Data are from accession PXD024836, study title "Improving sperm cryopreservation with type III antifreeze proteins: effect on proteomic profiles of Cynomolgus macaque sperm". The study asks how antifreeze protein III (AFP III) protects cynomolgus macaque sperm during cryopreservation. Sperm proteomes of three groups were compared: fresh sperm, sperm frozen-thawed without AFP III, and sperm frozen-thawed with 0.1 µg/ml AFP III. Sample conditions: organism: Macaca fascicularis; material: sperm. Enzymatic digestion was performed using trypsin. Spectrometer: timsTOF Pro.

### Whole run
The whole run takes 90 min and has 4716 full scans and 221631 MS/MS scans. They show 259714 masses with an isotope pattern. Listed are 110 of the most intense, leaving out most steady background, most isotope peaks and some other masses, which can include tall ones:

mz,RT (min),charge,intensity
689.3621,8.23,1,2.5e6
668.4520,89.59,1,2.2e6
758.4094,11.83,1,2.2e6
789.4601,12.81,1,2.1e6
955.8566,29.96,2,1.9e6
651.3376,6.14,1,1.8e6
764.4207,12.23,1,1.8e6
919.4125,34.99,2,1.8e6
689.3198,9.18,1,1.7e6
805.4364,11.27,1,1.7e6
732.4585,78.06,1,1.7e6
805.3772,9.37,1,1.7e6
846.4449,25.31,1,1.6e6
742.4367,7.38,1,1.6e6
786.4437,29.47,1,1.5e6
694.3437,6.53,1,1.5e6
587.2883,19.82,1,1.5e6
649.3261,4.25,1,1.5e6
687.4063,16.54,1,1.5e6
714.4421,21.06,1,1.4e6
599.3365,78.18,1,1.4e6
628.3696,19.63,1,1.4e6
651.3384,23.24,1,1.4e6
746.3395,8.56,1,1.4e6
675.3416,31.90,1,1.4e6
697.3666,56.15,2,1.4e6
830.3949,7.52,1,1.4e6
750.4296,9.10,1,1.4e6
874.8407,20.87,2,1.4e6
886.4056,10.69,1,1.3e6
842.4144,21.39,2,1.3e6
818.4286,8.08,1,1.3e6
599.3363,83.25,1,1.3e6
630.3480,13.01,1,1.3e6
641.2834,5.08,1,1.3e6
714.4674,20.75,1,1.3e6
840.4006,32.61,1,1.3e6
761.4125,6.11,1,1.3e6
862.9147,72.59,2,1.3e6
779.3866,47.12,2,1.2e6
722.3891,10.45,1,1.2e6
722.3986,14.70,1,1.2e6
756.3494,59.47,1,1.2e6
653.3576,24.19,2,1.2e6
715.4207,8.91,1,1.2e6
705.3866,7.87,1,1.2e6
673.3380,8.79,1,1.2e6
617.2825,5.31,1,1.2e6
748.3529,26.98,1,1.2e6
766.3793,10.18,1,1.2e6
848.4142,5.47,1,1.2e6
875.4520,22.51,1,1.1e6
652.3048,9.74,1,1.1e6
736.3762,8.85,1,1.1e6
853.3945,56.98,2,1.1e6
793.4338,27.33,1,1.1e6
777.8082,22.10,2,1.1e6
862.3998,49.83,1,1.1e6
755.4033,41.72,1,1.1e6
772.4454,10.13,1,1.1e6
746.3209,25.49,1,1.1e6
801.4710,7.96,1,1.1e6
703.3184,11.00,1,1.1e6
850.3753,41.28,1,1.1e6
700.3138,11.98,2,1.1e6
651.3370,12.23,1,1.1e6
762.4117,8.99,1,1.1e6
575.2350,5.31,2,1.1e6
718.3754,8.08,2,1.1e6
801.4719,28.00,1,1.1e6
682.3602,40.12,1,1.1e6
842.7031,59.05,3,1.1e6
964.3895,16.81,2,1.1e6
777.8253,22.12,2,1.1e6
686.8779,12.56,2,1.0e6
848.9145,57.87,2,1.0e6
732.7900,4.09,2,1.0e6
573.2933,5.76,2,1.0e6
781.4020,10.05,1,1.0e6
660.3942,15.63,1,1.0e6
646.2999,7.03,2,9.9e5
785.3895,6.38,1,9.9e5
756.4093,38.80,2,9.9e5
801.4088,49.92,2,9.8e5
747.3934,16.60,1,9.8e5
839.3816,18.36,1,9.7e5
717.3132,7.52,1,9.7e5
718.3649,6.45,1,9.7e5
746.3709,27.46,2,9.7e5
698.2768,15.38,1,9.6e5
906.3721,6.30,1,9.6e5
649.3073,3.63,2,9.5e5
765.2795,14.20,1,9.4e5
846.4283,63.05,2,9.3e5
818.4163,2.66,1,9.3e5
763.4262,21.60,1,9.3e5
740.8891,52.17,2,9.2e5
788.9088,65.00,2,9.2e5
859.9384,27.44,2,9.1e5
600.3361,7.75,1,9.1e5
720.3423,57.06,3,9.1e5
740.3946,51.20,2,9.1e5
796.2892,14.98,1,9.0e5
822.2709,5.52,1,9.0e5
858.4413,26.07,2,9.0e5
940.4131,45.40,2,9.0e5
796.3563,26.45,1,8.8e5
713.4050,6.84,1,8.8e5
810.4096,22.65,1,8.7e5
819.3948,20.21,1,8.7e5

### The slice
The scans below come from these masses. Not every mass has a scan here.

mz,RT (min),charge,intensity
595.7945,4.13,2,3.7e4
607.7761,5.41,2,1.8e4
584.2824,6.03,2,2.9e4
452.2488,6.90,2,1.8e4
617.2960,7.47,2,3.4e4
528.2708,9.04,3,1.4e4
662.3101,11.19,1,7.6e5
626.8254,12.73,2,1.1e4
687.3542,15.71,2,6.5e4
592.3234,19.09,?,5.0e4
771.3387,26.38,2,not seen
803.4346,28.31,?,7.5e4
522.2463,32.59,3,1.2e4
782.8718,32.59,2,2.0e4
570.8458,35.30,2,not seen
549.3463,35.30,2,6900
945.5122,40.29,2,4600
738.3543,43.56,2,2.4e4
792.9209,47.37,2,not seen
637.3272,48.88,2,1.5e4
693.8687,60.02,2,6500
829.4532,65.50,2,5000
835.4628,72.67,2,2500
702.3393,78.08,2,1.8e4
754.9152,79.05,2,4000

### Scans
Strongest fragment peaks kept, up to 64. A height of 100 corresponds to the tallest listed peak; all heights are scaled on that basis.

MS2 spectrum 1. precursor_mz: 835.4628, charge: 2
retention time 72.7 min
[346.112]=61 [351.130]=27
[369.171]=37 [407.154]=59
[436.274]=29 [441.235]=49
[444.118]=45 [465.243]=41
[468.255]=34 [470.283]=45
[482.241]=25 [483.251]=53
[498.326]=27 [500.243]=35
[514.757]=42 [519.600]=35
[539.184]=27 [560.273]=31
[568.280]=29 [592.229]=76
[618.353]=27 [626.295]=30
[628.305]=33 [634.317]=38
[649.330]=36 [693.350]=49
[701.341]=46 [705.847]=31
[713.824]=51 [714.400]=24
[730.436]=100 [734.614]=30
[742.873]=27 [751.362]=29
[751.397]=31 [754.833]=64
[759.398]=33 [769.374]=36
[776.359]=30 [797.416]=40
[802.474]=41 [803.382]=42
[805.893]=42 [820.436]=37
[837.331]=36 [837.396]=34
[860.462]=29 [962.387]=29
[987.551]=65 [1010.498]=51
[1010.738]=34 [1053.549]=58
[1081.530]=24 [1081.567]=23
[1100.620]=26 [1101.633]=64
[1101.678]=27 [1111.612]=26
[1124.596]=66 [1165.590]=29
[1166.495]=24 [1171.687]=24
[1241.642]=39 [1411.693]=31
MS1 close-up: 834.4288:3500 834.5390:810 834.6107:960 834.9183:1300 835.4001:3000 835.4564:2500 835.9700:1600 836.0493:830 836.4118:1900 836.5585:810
Interpreted peaks:
y7 730.436
y9 987.551
y11 1171.687
b11 1124.596
Top candidate: EQGAIALWALAGQTLK
ID confidence: very low, 25%
Lower-ranked matches: something unlisted, moderate, 75%

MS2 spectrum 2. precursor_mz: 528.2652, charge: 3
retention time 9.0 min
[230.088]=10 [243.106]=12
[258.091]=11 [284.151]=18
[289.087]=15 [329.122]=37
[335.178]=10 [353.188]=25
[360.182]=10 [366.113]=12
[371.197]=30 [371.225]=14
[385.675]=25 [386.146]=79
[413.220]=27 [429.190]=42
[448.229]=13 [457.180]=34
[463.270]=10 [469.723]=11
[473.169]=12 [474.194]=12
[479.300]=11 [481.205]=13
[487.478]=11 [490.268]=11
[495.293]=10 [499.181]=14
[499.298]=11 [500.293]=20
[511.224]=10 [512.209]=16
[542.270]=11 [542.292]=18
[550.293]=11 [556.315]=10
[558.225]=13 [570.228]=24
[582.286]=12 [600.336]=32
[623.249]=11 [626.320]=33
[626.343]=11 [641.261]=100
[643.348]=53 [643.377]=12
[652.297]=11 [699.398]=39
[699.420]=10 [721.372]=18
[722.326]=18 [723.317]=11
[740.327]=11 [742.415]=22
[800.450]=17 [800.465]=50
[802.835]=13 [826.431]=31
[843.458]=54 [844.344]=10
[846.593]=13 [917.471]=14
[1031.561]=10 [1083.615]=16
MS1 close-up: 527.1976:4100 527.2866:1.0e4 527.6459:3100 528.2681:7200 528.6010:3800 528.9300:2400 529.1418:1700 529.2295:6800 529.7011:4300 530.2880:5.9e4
Interpreted peaks:
y3 371.197
y4 542.292
y5 643.348
y6 742.415
y7 843.458
b3 329.122
b4 386.146
b5 457.180
b7 641.261
b8 740.327
y3-H2O 353.188
y5-NH3 626.320
y7-NH3 826.431
y7-H2O++ 413.220
b7-H2O 623.249
b8-H2O 722.326
internal-TK[Carbamyl]S 360.182
internal-PC[Carbamidomethyl]GAPS 570.228
Top candidate: APC[Carbamidomethyl]GAPSVTVTK[Carbamyl]SHK
ID confidence: moderate, 80%
Lower-ranked matches: something unlisted, very low, 20%

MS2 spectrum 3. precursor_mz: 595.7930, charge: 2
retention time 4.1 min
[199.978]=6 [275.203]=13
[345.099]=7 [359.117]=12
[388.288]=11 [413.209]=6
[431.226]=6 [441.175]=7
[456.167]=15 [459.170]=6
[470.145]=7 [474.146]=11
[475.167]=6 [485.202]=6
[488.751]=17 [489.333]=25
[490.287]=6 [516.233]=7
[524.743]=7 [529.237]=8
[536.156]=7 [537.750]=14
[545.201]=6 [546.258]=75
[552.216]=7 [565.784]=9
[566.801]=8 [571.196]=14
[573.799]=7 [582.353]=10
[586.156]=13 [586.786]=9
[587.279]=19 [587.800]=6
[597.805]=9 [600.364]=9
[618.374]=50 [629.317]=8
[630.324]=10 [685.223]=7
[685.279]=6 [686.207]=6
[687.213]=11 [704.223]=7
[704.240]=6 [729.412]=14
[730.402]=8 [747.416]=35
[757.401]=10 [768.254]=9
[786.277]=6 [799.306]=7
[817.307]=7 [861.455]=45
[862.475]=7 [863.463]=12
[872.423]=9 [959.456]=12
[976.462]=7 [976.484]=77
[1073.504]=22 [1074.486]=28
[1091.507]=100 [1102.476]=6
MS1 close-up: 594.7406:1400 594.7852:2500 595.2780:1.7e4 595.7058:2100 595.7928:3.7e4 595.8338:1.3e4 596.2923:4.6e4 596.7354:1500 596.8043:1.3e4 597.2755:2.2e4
Interpreted peaks:
y2 275.203
y3 388.288
y4 489.333
y5 618.374
y6 747.416
y7 861.455
y8 976.484
y9 1091.507
y9++ 546.258
y5-H2O 600.364
y6-H2O 729.412
y8-NH3 959.456
y9-H2O 1073.504
y9-NH3 1074.486
b6-NH3 685.223
precursor-H2O++ 586.786
precursor-NH3++ 587.279
internal-DDN 345.099
internal-DNE 359.117
Top candidate: VDDNEETIKK
ID confidence: very high, 99%

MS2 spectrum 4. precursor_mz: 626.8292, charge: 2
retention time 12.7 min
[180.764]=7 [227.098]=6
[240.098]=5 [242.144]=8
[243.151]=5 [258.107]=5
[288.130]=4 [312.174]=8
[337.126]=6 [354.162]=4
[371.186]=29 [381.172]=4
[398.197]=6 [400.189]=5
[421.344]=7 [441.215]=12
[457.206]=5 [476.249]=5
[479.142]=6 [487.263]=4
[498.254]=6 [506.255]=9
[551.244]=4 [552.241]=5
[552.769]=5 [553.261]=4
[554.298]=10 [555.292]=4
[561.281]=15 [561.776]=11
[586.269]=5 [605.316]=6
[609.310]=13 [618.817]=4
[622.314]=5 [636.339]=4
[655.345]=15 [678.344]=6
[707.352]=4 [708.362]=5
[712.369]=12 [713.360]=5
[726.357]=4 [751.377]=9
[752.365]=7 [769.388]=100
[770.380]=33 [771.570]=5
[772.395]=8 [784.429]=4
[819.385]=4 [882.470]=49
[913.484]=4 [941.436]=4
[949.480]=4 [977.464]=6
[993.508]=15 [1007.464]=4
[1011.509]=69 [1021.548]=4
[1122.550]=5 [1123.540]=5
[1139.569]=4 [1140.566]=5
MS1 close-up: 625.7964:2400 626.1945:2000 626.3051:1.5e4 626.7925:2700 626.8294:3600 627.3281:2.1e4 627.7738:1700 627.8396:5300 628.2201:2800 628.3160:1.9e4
Interpreted peaks:
y2 312.174
y3 441.215
y4 554.298
y5 655.345
y6 712.369
y7 769.388
y8 882.470
y9 1011.509
y9++ 506.255
y10 1139.569
b2 242.144
b3 371.186
y7-H2O 751.377
y7-NH3 752.365
y9-H2O 993.508
y10-NH3 1122.550
y10-H2O++ 561.281
y10-NH3++ 561.776
b3-NH3 354.162
internal-QE 258.107
y10 isotope 1140.566
Top candidate: LQELGGTLEHR
ID confidence: very high, 99%

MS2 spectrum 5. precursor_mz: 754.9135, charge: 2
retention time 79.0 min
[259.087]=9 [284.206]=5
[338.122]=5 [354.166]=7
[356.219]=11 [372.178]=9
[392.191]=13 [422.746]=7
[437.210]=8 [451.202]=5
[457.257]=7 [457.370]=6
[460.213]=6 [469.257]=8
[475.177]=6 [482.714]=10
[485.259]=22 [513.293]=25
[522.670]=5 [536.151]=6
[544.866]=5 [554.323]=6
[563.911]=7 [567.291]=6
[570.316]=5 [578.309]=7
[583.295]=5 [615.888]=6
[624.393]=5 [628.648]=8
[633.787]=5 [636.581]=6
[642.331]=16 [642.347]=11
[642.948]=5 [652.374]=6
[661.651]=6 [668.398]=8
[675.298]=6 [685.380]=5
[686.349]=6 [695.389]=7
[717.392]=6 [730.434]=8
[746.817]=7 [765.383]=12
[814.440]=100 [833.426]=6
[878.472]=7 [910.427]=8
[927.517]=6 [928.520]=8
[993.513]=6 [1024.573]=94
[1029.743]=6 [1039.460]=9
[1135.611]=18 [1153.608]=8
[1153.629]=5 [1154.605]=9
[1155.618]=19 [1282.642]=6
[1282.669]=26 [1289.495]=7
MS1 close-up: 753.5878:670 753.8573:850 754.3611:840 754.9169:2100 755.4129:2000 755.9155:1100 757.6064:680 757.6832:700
Interpreted peaks:
y4 570.316
y5 717.392
y6 814.440
y7 927.517
y8 1024.573
y9 1153.629
y10 1282.669
b3 356.219
b4 485.259
b6 695.389
y9-H2O 1135.611
internal-PFF 392.191
Top candidate: LLEEPLPFFYLK
ID confidence: very high, 99%

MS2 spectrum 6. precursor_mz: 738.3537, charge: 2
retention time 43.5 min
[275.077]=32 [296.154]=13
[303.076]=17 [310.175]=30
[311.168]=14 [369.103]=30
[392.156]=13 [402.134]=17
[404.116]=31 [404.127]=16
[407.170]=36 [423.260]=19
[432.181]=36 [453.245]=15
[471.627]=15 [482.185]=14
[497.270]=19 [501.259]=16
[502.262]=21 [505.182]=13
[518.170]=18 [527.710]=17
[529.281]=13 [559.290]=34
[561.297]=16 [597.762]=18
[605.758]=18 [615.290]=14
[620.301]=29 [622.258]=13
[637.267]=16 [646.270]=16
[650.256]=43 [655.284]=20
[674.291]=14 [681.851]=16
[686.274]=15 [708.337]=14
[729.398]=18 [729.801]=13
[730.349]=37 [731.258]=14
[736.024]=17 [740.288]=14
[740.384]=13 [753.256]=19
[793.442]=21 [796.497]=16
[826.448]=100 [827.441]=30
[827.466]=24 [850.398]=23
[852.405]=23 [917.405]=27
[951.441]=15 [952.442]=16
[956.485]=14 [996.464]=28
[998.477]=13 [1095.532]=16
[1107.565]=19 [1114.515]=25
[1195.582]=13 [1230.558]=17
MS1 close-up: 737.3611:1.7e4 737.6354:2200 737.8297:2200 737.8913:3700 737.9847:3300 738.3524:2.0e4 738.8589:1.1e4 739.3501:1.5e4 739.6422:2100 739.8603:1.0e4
Interpreted peaks:
y4 559.290
y6 729.398
y7 826.448
y10++ 615.290
b3 407.170
b5 650.256
b8 917.405
b9-H2O 996.464
a5 622.258
Top candidate: FVC[Carbamidomethyl]NEPGLPWTR
ID confidence: low, 55%
Lower-ranked matches: something unlisted, low, 45%

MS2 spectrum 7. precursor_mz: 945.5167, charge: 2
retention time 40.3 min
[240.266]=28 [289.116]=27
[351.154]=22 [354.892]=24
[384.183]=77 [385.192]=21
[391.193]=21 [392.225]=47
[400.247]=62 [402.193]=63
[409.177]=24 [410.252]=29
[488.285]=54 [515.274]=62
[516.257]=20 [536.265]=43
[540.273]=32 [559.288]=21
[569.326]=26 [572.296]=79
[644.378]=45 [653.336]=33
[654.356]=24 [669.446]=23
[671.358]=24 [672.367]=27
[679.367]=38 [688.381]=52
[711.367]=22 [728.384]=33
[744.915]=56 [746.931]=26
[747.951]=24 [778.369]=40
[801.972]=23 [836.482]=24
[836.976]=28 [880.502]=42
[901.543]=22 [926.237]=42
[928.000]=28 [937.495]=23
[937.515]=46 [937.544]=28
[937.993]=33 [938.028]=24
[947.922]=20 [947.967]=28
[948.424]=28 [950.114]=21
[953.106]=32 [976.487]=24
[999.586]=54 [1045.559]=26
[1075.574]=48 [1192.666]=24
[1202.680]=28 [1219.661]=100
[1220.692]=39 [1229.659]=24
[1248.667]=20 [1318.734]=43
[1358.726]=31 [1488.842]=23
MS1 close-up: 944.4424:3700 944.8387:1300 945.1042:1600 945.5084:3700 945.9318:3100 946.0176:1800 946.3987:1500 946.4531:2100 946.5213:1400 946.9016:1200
Interpreted peaks:
y4 400.247
y6 669.446
y9 999.586
y11 1219.661
y12 1318.734
y13++ 688.381
y14 1488.842
y14++ 744.915
b3 289.116
b4 402.193
b5 515.274
b6 572.296
b7 671.358
b8 728.384
y13-NH3 1358.726
y13-H2O++ 679.367
y16-NH3++ 836.482
b4-H2O 384.183
b8-NH3 711.367
Top candidate: NSSLIGVGYTQTLRPGVK
ID confidence: high, 90%

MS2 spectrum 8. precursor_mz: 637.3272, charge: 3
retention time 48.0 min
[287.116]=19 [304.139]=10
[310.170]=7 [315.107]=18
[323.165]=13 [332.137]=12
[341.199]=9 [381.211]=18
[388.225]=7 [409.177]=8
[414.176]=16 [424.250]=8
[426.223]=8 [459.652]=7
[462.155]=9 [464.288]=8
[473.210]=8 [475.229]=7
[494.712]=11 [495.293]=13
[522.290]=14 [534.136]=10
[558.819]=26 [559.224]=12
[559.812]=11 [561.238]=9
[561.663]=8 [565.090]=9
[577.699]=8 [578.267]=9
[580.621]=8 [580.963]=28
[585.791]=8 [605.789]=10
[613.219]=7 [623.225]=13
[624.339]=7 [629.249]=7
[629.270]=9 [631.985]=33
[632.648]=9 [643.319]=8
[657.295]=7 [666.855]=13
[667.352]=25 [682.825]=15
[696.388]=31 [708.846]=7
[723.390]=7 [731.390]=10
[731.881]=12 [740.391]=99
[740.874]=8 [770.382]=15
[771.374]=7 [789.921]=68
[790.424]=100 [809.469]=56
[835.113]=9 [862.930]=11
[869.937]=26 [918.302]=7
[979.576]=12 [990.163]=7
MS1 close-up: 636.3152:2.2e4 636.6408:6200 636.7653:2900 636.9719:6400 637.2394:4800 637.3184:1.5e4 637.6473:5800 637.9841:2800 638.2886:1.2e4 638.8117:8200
Interpreted peaks:
y2 310.170
y3 381.211
y6 696.388
y7 809.469
y9 979.576
y10++ 558.819
y12++ 666.855
y13++ 740.391
y14++ 789.921
y15++ 869.937
b2 332.137
b4 578.267
b8++ 494.712
b12++ 708.846
y13-H2O++ 731.390
y13-NH3++ 731.881
b2-NH3 315.107
b3-NH3 414.176
b4-NH3 561.238
a2 304.139
y14++ isotope 790.424
Top candidate: K[Carbamyl]C[Carbamidomethyl]VFSEHGLLTTIAYK
ID confidence: moderate, 75%
Lower-ranked matches: [Carbamyl]-KC[Carbamidomethyl]VFSEHGLLTTIAYK, very low, 5%; [Carbamyl]-KC[Carbamidomethyl]VFSEHGLLTTLAYK, very low, 5%

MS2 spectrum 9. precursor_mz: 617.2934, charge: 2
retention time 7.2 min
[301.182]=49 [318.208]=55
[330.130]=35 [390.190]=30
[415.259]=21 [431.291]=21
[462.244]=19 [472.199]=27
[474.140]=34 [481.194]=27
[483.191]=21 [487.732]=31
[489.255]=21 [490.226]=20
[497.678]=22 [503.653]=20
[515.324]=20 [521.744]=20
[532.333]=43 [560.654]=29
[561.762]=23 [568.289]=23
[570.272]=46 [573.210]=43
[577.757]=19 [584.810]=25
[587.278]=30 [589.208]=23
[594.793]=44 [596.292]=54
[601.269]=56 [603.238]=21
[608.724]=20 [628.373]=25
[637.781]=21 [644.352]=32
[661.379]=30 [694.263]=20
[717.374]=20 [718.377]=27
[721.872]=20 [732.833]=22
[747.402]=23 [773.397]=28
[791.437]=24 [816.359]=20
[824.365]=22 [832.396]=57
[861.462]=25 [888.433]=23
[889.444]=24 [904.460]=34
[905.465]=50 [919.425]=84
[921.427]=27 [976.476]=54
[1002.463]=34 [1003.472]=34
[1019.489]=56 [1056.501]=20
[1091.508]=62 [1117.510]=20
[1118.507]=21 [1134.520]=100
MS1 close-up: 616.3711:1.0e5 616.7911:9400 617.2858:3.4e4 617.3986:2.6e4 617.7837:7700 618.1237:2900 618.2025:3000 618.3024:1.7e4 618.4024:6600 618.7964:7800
Relative to scan 3, this peptide measures about 43.00 Da heavier. Moved by the same mass: scan 3's y2 to 318.208, y3 to 431.291, y4 to 532.333, y5 to 661.379, y7 to 904.460.
Interpreted peaks:
y2 318.208
y3 431.291
y4 532.333
y5 661.379
y7 904.460
y8 1019.489
y9 1134.520
b3 330.130
b5 573.210
y2-NH3 301.182
y5-NH3 644.352
y6-NH3 773.397
y8-NH3 1002.463
internal-DDNE 474.140
y8-NH3 isotope 1003.472
Top candidate: VDDNEETIK[Carbamyl]K
ID confidence: moderate, 80%
Lower-ranked matches: VDDNEETIKK[Carbamyl], very low, 10%
Positional isomers that this scan does not fully resolve.

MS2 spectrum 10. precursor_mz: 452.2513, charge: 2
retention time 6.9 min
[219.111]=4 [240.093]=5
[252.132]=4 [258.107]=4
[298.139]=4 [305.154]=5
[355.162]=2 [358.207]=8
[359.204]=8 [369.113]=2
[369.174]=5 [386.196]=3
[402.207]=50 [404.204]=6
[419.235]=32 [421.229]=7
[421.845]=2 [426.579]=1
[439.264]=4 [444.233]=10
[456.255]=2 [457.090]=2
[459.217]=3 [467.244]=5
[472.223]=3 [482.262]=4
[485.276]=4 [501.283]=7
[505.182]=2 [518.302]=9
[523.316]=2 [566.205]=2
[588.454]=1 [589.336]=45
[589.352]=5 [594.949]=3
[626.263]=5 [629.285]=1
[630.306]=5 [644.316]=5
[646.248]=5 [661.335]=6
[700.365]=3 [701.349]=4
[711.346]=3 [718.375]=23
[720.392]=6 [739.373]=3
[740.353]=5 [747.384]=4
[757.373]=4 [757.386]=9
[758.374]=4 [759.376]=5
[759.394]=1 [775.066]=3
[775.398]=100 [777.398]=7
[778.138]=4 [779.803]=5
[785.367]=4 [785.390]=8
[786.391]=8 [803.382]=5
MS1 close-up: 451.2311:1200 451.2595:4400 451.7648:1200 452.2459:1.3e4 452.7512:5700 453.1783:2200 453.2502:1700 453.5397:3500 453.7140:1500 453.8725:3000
Interpreted peaks:
y3 419.235
y4 518.302
y5 589.352
y6 718.375
y7 775.398
b4 386.196
b5 485.276
y2-NH3 305.154
y3-NH3 402.207
y4-NH3 501.283
y6-H2O 700.365
y6-NH3 701.349
y7-H2O 757.386
y7-NH3 758.374
b3-NH3 298.139
b4-NH3 369.174
a4 358.207
internal-GEA-H2O 240.093
internal-GEA 258.107
Top candidate: KGEAVPFR
ID confidence: very high, 99%

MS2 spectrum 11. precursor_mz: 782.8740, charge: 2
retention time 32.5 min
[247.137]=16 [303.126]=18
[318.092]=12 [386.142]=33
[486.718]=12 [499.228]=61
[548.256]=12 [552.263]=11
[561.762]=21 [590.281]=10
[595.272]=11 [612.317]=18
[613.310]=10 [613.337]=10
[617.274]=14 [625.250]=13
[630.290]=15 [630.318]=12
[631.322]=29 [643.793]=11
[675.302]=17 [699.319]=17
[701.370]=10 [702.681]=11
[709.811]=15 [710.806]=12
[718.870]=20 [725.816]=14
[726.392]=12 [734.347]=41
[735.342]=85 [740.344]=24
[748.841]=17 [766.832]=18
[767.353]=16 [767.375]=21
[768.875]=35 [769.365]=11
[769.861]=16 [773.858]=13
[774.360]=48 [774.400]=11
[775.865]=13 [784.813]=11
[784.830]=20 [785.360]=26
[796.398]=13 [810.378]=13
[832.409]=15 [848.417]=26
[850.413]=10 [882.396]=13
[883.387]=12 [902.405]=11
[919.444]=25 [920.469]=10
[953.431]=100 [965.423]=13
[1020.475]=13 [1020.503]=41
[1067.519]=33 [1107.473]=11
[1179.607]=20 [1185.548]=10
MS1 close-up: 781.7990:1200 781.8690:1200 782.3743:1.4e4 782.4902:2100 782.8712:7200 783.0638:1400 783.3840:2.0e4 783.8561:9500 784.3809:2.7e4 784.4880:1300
Interpreted peaks:
y6 630.318
y7 767.375
y8 882.396
y9 953.431
y11 1179.607
y13++ 734.347
b3 386.142
b4 499.228
b5 612.317
b13++ 709.811
b11-H2O++ 595.272
b12-H2O++ 643.793
precursor-H2O++ 773.858
precursor-NH3++ 774.360
Top candidate: PC[Carbamidomethyl]QLLADHANSPNK
ID confidence: very high, 99%

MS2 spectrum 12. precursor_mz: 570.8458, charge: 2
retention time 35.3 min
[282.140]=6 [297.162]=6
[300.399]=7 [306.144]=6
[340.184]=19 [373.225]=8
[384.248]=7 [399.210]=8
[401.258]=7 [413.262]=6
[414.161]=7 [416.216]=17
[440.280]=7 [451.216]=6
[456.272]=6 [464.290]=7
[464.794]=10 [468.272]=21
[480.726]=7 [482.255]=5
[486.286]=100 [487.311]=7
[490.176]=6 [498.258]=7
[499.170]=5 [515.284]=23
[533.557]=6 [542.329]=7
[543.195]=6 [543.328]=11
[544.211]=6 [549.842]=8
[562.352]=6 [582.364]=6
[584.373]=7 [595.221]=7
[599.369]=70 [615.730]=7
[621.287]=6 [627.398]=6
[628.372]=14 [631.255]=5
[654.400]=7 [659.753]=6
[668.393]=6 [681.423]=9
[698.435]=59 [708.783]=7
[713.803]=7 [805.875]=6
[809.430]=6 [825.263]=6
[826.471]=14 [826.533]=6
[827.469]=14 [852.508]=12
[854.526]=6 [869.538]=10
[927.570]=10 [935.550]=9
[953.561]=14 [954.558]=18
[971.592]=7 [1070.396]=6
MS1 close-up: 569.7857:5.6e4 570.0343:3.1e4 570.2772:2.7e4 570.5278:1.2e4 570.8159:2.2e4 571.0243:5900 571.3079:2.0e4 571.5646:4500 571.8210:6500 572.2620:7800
Interpreted peaks: none
Top candidate: unidentified

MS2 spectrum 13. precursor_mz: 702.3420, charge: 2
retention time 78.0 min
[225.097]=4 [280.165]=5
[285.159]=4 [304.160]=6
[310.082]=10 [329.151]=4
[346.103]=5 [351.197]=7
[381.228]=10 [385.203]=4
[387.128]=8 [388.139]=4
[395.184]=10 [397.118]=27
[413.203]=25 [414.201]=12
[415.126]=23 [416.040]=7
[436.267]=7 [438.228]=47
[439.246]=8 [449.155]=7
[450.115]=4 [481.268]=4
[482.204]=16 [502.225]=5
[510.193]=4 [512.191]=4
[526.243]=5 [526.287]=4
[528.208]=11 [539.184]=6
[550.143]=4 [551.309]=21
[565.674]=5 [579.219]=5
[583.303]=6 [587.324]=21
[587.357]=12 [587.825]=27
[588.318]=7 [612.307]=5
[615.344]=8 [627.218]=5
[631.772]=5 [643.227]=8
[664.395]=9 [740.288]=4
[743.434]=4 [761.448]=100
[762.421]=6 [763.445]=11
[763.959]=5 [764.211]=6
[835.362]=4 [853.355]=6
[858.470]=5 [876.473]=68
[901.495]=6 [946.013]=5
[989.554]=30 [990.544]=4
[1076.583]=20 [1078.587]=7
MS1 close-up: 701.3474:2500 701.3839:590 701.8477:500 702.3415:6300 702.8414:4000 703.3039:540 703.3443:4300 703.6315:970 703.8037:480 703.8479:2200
Interpreted peaks:
y3 351.197
y4 438.228
y5 551.309
y6 664.395
y7 761.448
y7++ 381.228
y8 876.473
y9 989.554
y10 1076.583
y11++ 587.324
b4 415.126
b5 528.208
b6 643.227
b7 740.288
b8 853.355
y7-H2O 743.434
y8-H2O 858.470
b3-H2O 310.082
b4-H2O 397.118
b5-H2O 510.193
b8-H2O 835.362
a4 387.128
internal-SPSL 385.203
internal-PLLSGF 615.344
y11++ isotope 587.825
Top candidate: C[Pyro-carbamidomethyl]SPSLDPLLSGFK
ID confidence: moderate, 75%
Lower-ranked matches: something unlisted, very low, 25%

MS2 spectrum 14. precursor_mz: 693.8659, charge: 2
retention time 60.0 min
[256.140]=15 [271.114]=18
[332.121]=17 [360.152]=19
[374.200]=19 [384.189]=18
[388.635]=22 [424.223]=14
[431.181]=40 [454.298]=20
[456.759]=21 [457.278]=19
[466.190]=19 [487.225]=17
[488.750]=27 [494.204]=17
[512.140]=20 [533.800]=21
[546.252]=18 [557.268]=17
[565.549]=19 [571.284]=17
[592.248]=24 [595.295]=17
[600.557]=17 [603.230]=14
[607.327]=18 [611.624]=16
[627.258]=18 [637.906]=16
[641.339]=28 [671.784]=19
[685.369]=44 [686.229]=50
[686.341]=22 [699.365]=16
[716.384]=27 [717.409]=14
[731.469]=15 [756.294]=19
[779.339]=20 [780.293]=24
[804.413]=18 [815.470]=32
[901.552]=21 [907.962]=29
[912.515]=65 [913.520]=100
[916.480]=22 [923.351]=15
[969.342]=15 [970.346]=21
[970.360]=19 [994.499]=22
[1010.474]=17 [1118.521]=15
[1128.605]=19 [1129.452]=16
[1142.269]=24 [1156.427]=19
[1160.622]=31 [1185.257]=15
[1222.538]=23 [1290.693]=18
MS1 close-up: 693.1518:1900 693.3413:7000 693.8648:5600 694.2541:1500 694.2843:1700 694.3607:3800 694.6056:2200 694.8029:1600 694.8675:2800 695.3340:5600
Interpreted peaks: none
Top candidate: no confident match

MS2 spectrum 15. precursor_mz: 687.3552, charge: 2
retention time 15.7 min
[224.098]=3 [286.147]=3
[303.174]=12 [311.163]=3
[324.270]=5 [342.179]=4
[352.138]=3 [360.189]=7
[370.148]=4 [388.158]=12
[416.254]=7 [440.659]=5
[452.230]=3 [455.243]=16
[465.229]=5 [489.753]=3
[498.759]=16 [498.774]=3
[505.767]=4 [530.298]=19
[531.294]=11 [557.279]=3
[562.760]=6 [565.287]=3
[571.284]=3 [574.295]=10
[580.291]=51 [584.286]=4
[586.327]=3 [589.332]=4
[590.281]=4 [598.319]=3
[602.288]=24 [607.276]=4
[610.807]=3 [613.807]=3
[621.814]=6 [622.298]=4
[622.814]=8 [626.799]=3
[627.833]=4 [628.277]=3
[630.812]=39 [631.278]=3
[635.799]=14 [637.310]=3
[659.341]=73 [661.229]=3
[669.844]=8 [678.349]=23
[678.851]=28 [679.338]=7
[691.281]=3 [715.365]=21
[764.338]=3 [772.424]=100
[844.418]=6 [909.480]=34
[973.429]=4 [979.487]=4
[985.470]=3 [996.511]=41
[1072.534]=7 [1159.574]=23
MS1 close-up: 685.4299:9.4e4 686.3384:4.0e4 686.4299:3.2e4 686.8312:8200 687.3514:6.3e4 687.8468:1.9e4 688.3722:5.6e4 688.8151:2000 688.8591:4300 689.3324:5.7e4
Interpreted peaks:
y2 303.174
y3 416.254
y4 530.298
y5 659.341
y6 772.424
y7 909.480
y7++ 455.243
y8 996.511
y8++ 498.759
y9 1159.574
y9++ 580.291
y10++ 630.812
b4 465.229
b5 602.288
b6 715.365
b7 844.418
y2-NH3 286.147
y8-NH3 979.487
y8-H2O++ 489.753
y9-H2O++ 571.284
y10-H2O++ 621.814
y10-NH3++ 622.298
b3-H2O 360.189
a5 574.295
precursor-H2O++ 678.349
internal-YSH-H2O 370.148
internal-YSH 388.158
precursor-H2O++ isotope 678.851
Top candidate: LTYSHLENIQR
ID confidence: very high, 99%

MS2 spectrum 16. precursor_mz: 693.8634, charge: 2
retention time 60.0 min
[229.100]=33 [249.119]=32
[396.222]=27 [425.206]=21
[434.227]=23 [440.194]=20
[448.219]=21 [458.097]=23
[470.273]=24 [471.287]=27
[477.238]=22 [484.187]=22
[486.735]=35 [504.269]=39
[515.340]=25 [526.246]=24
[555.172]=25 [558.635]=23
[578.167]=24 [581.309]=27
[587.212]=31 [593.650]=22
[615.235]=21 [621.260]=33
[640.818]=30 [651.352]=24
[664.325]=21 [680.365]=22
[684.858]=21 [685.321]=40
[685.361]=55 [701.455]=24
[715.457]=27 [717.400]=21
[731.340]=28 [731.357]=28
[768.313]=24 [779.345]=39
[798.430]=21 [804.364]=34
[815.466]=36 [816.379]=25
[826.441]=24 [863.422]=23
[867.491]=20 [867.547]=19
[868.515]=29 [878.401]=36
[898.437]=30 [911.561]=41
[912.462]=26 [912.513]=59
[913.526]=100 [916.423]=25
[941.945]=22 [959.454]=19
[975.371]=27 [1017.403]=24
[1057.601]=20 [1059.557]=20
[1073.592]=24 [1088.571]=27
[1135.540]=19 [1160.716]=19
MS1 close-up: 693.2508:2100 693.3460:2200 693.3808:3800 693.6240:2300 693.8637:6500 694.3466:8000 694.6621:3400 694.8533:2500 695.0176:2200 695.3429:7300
Interpreted peaks:
y8 815.466
y9 912.513
precursor-H2O++ 684.858
precursor-NH3++ 685.361
Top candidate: PETFPVAQALASR
ID confidence: low, 45%
Lower-ranked matches: something unlisted, low, 55%

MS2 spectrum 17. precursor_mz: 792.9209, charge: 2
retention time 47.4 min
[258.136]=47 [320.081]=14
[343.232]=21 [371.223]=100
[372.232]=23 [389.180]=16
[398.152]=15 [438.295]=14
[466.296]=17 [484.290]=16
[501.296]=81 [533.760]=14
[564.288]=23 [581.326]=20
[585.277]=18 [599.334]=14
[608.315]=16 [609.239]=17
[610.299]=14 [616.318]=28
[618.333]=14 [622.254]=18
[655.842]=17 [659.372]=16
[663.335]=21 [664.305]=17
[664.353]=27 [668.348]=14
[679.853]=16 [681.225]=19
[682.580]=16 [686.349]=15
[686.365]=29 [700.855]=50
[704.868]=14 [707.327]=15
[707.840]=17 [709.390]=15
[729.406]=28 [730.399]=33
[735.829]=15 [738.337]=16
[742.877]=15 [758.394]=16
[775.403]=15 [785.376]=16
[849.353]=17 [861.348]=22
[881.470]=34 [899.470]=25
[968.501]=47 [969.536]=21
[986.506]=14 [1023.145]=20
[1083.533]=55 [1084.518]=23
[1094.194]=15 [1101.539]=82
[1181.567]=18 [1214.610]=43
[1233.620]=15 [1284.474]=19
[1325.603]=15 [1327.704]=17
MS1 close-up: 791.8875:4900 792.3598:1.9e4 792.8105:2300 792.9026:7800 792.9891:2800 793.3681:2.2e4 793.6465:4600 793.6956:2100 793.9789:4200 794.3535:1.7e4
Interpreted peaks:
y5 501.296
y6 616.318
y7 729.406
y9 899.470
y10 986.506
y11 1101.539
y12 1214.610
y13 1327.704
y13++ 664.353
b4 371.223
b6 599.334
b7 686.365
b10 969.536
y9-H2O 881.470
y10-H2O 968.501
y11-H2O 1083.533
y11-NH3 1084.518
y13-NH3++ 655.842
b5-H2O 466.296
b6-H2O 581.326
b7-H2O 668.348
a4 343.232
Top candidate: GSLLIDSST[Dehydrated]IDPAVSK
ID confidence: low, 50%
Lower-ranked matches: GSLLIDSS[Dehydrated]TIDPAVSK, very low, 35%
Positional isomers that this scan does not fully resolve.

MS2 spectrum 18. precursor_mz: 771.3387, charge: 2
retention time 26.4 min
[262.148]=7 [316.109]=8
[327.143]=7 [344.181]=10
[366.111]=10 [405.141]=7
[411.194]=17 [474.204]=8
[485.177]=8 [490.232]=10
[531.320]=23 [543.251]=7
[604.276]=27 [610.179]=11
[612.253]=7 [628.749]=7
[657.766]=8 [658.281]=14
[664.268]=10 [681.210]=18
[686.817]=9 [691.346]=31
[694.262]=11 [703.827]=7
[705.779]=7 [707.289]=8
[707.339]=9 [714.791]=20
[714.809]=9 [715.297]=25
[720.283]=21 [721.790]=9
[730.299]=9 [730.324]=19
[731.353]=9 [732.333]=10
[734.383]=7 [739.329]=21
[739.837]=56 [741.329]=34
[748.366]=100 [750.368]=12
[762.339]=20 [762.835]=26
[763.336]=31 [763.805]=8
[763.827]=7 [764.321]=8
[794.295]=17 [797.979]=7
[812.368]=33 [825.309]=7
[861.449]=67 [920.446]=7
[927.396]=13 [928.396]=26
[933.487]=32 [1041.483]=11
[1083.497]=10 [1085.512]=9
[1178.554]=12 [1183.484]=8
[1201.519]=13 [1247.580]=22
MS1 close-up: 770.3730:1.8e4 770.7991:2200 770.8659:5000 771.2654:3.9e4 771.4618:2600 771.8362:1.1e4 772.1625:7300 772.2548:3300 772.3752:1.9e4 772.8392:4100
Interpreted peaks:
y2 262.148
y5 531.320
y6 691.346
y7 748.366
y8 861.449
y12 1247.580
b3 366.111
b5 610.179
b6 681.210
b7 794.295
y7-NH3 731.353
b7-CH4SO 730.299
precursor-CH4SO++ 739.329
precursor-H2O++ 762.339
internal-ADE 316.109
precursor-H2O++ isotope 762.835
precursor-H2O++ 2nd isotope 763.336
Top candidate: M[Oxidation]M[Oxidation]ADEALGC[Carbamidomethyl]GLVSR
ID confidence: very high, 99%

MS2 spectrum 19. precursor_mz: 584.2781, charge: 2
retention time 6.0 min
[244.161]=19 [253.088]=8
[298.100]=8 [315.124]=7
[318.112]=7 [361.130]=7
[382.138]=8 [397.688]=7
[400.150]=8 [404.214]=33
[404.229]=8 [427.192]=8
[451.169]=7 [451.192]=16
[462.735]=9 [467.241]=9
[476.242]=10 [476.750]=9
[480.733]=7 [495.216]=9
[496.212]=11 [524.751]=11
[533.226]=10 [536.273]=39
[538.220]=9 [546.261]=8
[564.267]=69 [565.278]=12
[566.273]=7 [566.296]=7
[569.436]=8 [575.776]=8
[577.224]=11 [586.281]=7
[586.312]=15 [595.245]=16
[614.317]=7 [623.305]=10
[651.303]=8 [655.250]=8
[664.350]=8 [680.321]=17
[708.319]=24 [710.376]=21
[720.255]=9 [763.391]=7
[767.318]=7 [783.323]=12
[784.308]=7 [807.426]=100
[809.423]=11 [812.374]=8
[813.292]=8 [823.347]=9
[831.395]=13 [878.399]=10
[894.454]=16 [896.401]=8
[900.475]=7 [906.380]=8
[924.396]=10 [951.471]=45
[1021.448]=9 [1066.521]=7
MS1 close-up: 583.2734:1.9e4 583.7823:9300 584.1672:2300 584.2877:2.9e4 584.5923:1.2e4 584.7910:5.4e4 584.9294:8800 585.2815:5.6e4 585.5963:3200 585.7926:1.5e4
Interpreted peaks:
y2 244.161
y6 710.376
y7 807.426
y7++ 404.214
y8 894.454
y9 951.471
y9++ 476.242
y10 1066.521
b4 361.130
b9 924.396
b10 1021.448
y9-H2O++ 467.241
y10-H2O++ 524.751
b9-H2O 906.380
a9 896.401
precursor-NH3++ 575.776
internal-PSEHL 564.267
Top candidate: TN[Deamidated]GSPSEHLPK
ID confidence: very high, 98%

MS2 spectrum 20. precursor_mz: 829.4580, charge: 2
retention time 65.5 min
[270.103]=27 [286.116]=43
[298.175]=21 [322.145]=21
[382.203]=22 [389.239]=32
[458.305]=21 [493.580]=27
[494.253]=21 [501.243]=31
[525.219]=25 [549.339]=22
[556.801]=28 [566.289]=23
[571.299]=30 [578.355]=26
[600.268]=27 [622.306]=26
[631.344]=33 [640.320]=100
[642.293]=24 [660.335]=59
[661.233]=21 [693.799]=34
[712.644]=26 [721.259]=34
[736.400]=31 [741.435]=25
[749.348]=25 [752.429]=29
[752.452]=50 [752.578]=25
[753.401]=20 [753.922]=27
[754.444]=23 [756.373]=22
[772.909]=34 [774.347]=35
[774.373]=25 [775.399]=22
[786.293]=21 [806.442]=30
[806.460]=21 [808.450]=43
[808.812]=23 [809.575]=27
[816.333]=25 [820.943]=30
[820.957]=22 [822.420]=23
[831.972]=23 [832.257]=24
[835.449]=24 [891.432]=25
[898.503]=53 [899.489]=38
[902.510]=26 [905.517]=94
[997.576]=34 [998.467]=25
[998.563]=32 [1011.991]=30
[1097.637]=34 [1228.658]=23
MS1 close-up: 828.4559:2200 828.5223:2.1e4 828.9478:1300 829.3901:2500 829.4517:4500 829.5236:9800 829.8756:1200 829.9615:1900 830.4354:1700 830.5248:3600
Interpreted peaks:
y4 458.305
y7 806.460
y8 905.517
b6 640.320
b7 753.401
b5-H2O 494.253
b6-H2O 622.306
b7-NH3 736.400
b8-NH3 835.449
precursor-NH3++ 820.957
Top candidate: PALTEQLVNAYGILR
ID confidence: low, 50%
Lower-ranked matches: something unlisted, low, 50%

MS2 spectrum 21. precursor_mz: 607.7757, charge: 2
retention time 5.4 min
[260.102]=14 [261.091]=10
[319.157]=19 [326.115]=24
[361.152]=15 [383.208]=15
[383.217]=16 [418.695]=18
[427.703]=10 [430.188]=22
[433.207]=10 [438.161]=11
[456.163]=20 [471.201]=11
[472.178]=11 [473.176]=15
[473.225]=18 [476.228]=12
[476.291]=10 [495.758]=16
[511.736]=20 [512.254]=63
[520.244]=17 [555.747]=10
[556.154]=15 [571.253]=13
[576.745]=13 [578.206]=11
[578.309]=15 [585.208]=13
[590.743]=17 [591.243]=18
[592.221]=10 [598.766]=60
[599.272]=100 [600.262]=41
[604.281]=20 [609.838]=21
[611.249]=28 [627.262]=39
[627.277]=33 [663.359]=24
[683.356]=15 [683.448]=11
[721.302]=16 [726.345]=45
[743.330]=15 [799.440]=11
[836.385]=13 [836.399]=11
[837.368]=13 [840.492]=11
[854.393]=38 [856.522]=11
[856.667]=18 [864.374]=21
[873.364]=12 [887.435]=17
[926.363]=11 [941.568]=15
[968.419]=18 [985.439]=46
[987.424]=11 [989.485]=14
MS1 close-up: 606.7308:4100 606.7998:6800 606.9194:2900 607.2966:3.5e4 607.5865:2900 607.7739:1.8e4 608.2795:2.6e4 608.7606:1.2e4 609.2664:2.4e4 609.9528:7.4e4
Interpreted peaks:
y3 383.217
y4 512.254
y5 627.277
y6 726.345
y7 854.393
y7++ 427.703
y8 985.439
b3 361.152
y7-H2O 836.399
y7-NH3 837.368
y7-H2O++ 418.695
y8-NH3 968.419
b4-H2O 471.201
b4-NH3 472.178
b5-NH3 571.253
precursor-H2O++ 598.766
precursor-NH3++ 599.272
Top candidate: QTMQVDEHAR
ID confidence: very high, 99%

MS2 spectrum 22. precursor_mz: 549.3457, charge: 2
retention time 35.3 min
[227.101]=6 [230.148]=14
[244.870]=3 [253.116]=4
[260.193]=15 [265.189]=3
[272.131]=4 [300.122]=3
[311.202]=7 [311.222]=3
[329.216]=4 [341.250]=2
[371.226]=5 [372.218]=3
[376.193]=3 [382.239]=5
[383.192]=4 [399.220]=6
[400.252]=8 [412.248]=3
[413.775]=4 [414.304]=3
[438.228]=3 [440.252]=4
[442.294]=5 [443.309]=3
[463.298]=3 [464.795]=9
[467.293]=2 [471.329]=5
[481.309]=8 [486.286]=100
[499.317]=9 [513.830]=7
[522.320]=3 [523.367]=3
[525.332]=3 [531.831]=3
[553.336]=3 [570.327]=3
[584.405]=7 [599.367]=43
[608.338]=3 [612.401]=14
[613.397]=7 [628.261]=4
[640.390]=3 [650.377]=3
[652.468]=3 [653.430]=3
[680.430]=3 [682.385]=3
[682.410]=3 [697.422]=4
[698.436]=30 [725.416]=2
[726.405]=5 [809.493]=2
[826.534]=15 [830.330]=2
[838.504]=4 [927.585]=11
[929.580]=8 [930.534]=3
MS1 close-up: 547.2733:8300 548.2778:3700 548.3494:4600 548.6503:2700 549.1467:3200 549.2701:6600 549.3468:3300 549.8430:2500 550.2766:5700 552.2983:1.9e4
Interpreted peaks:
y2 260.193
y4 486.286
y5 599.367
y6 698.436
y7 826.534
y7++ 413.775
y8 927.585
y9++ 513.830
b4 400.252
b5 499.317
b6 612.401
b8 838.504
y3-H2O 371.226
y3-NH3 372.218
y6-H2O 680.430
y7-NH3 809.493
b4-H2O 382.239
b5-H2O 481.309
b9-H2O++ 467.293
a6 584.405
internal-PE 227.101
internal-TK 230.148
internal-VTK-H2O 311.202
internal-VTK 329.216
internal-KVI 341.250
Top candidate: AVTKVIPELK
ID confidence: very high, 99%

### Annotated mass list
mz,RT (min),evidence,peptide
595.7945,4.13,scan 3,VDDNEETIKK
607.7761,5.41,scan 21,QTMQVDEHAR
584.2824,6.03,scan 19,TN[Deamidated]GSPSEHLPK
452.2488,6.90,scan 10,KGEAVPFR
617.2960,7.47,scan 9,VDDNEETIK[Carbamyl]K (site uncertain)
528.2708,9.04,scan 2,APC[Carbamidomethyl]GAPSVTVTK[Carbamyl]SHK (uncertain)
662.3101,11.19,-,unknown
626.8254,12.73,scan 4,LQELGGTLEHR
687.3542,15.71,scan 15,LTYSHLENIQR
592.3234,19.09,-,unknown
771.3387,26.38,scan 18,M[Oxidation]M[Oxidation]ADEALGC[Carbamidomethyl]GLVSR
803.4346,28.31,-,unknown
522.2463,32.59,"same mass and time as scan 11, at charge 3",PC[Carbamidomethyl]QLLADHANSPNK
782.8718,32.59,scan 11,PC[Carbamidomethyl]QLLADHANSPNK
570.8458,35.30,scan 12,unknown
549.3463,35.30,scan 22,AVTKVIPELK
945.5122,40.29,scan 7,NSSLIGVGYTQTLRPGVK
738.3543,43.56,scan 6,FVC[Carbamidomethyl]NEPGLPWTR (uncertain)
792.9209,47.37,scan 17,GSLLIDSST[Dehydrated]IDPAVSK (site uncertain)
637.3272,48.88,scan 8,K[Carbamyl]C[Carbamidomethyl]VFSEHGLLTTIAYK (site uncertain)
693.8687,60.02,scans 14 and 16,PETFPVAQALASR (only a guess)
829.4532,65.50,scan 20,PALTEQLVNAYGILR (uncertain)
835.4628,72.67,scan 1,EQGAIALWALAGQTLK (only a guess)
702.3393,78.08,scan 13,C[Pyro-carbamidomethyl]SPSLDPLLSGFK (uncertain)
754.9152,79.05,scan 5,LLEEPLPFFYLK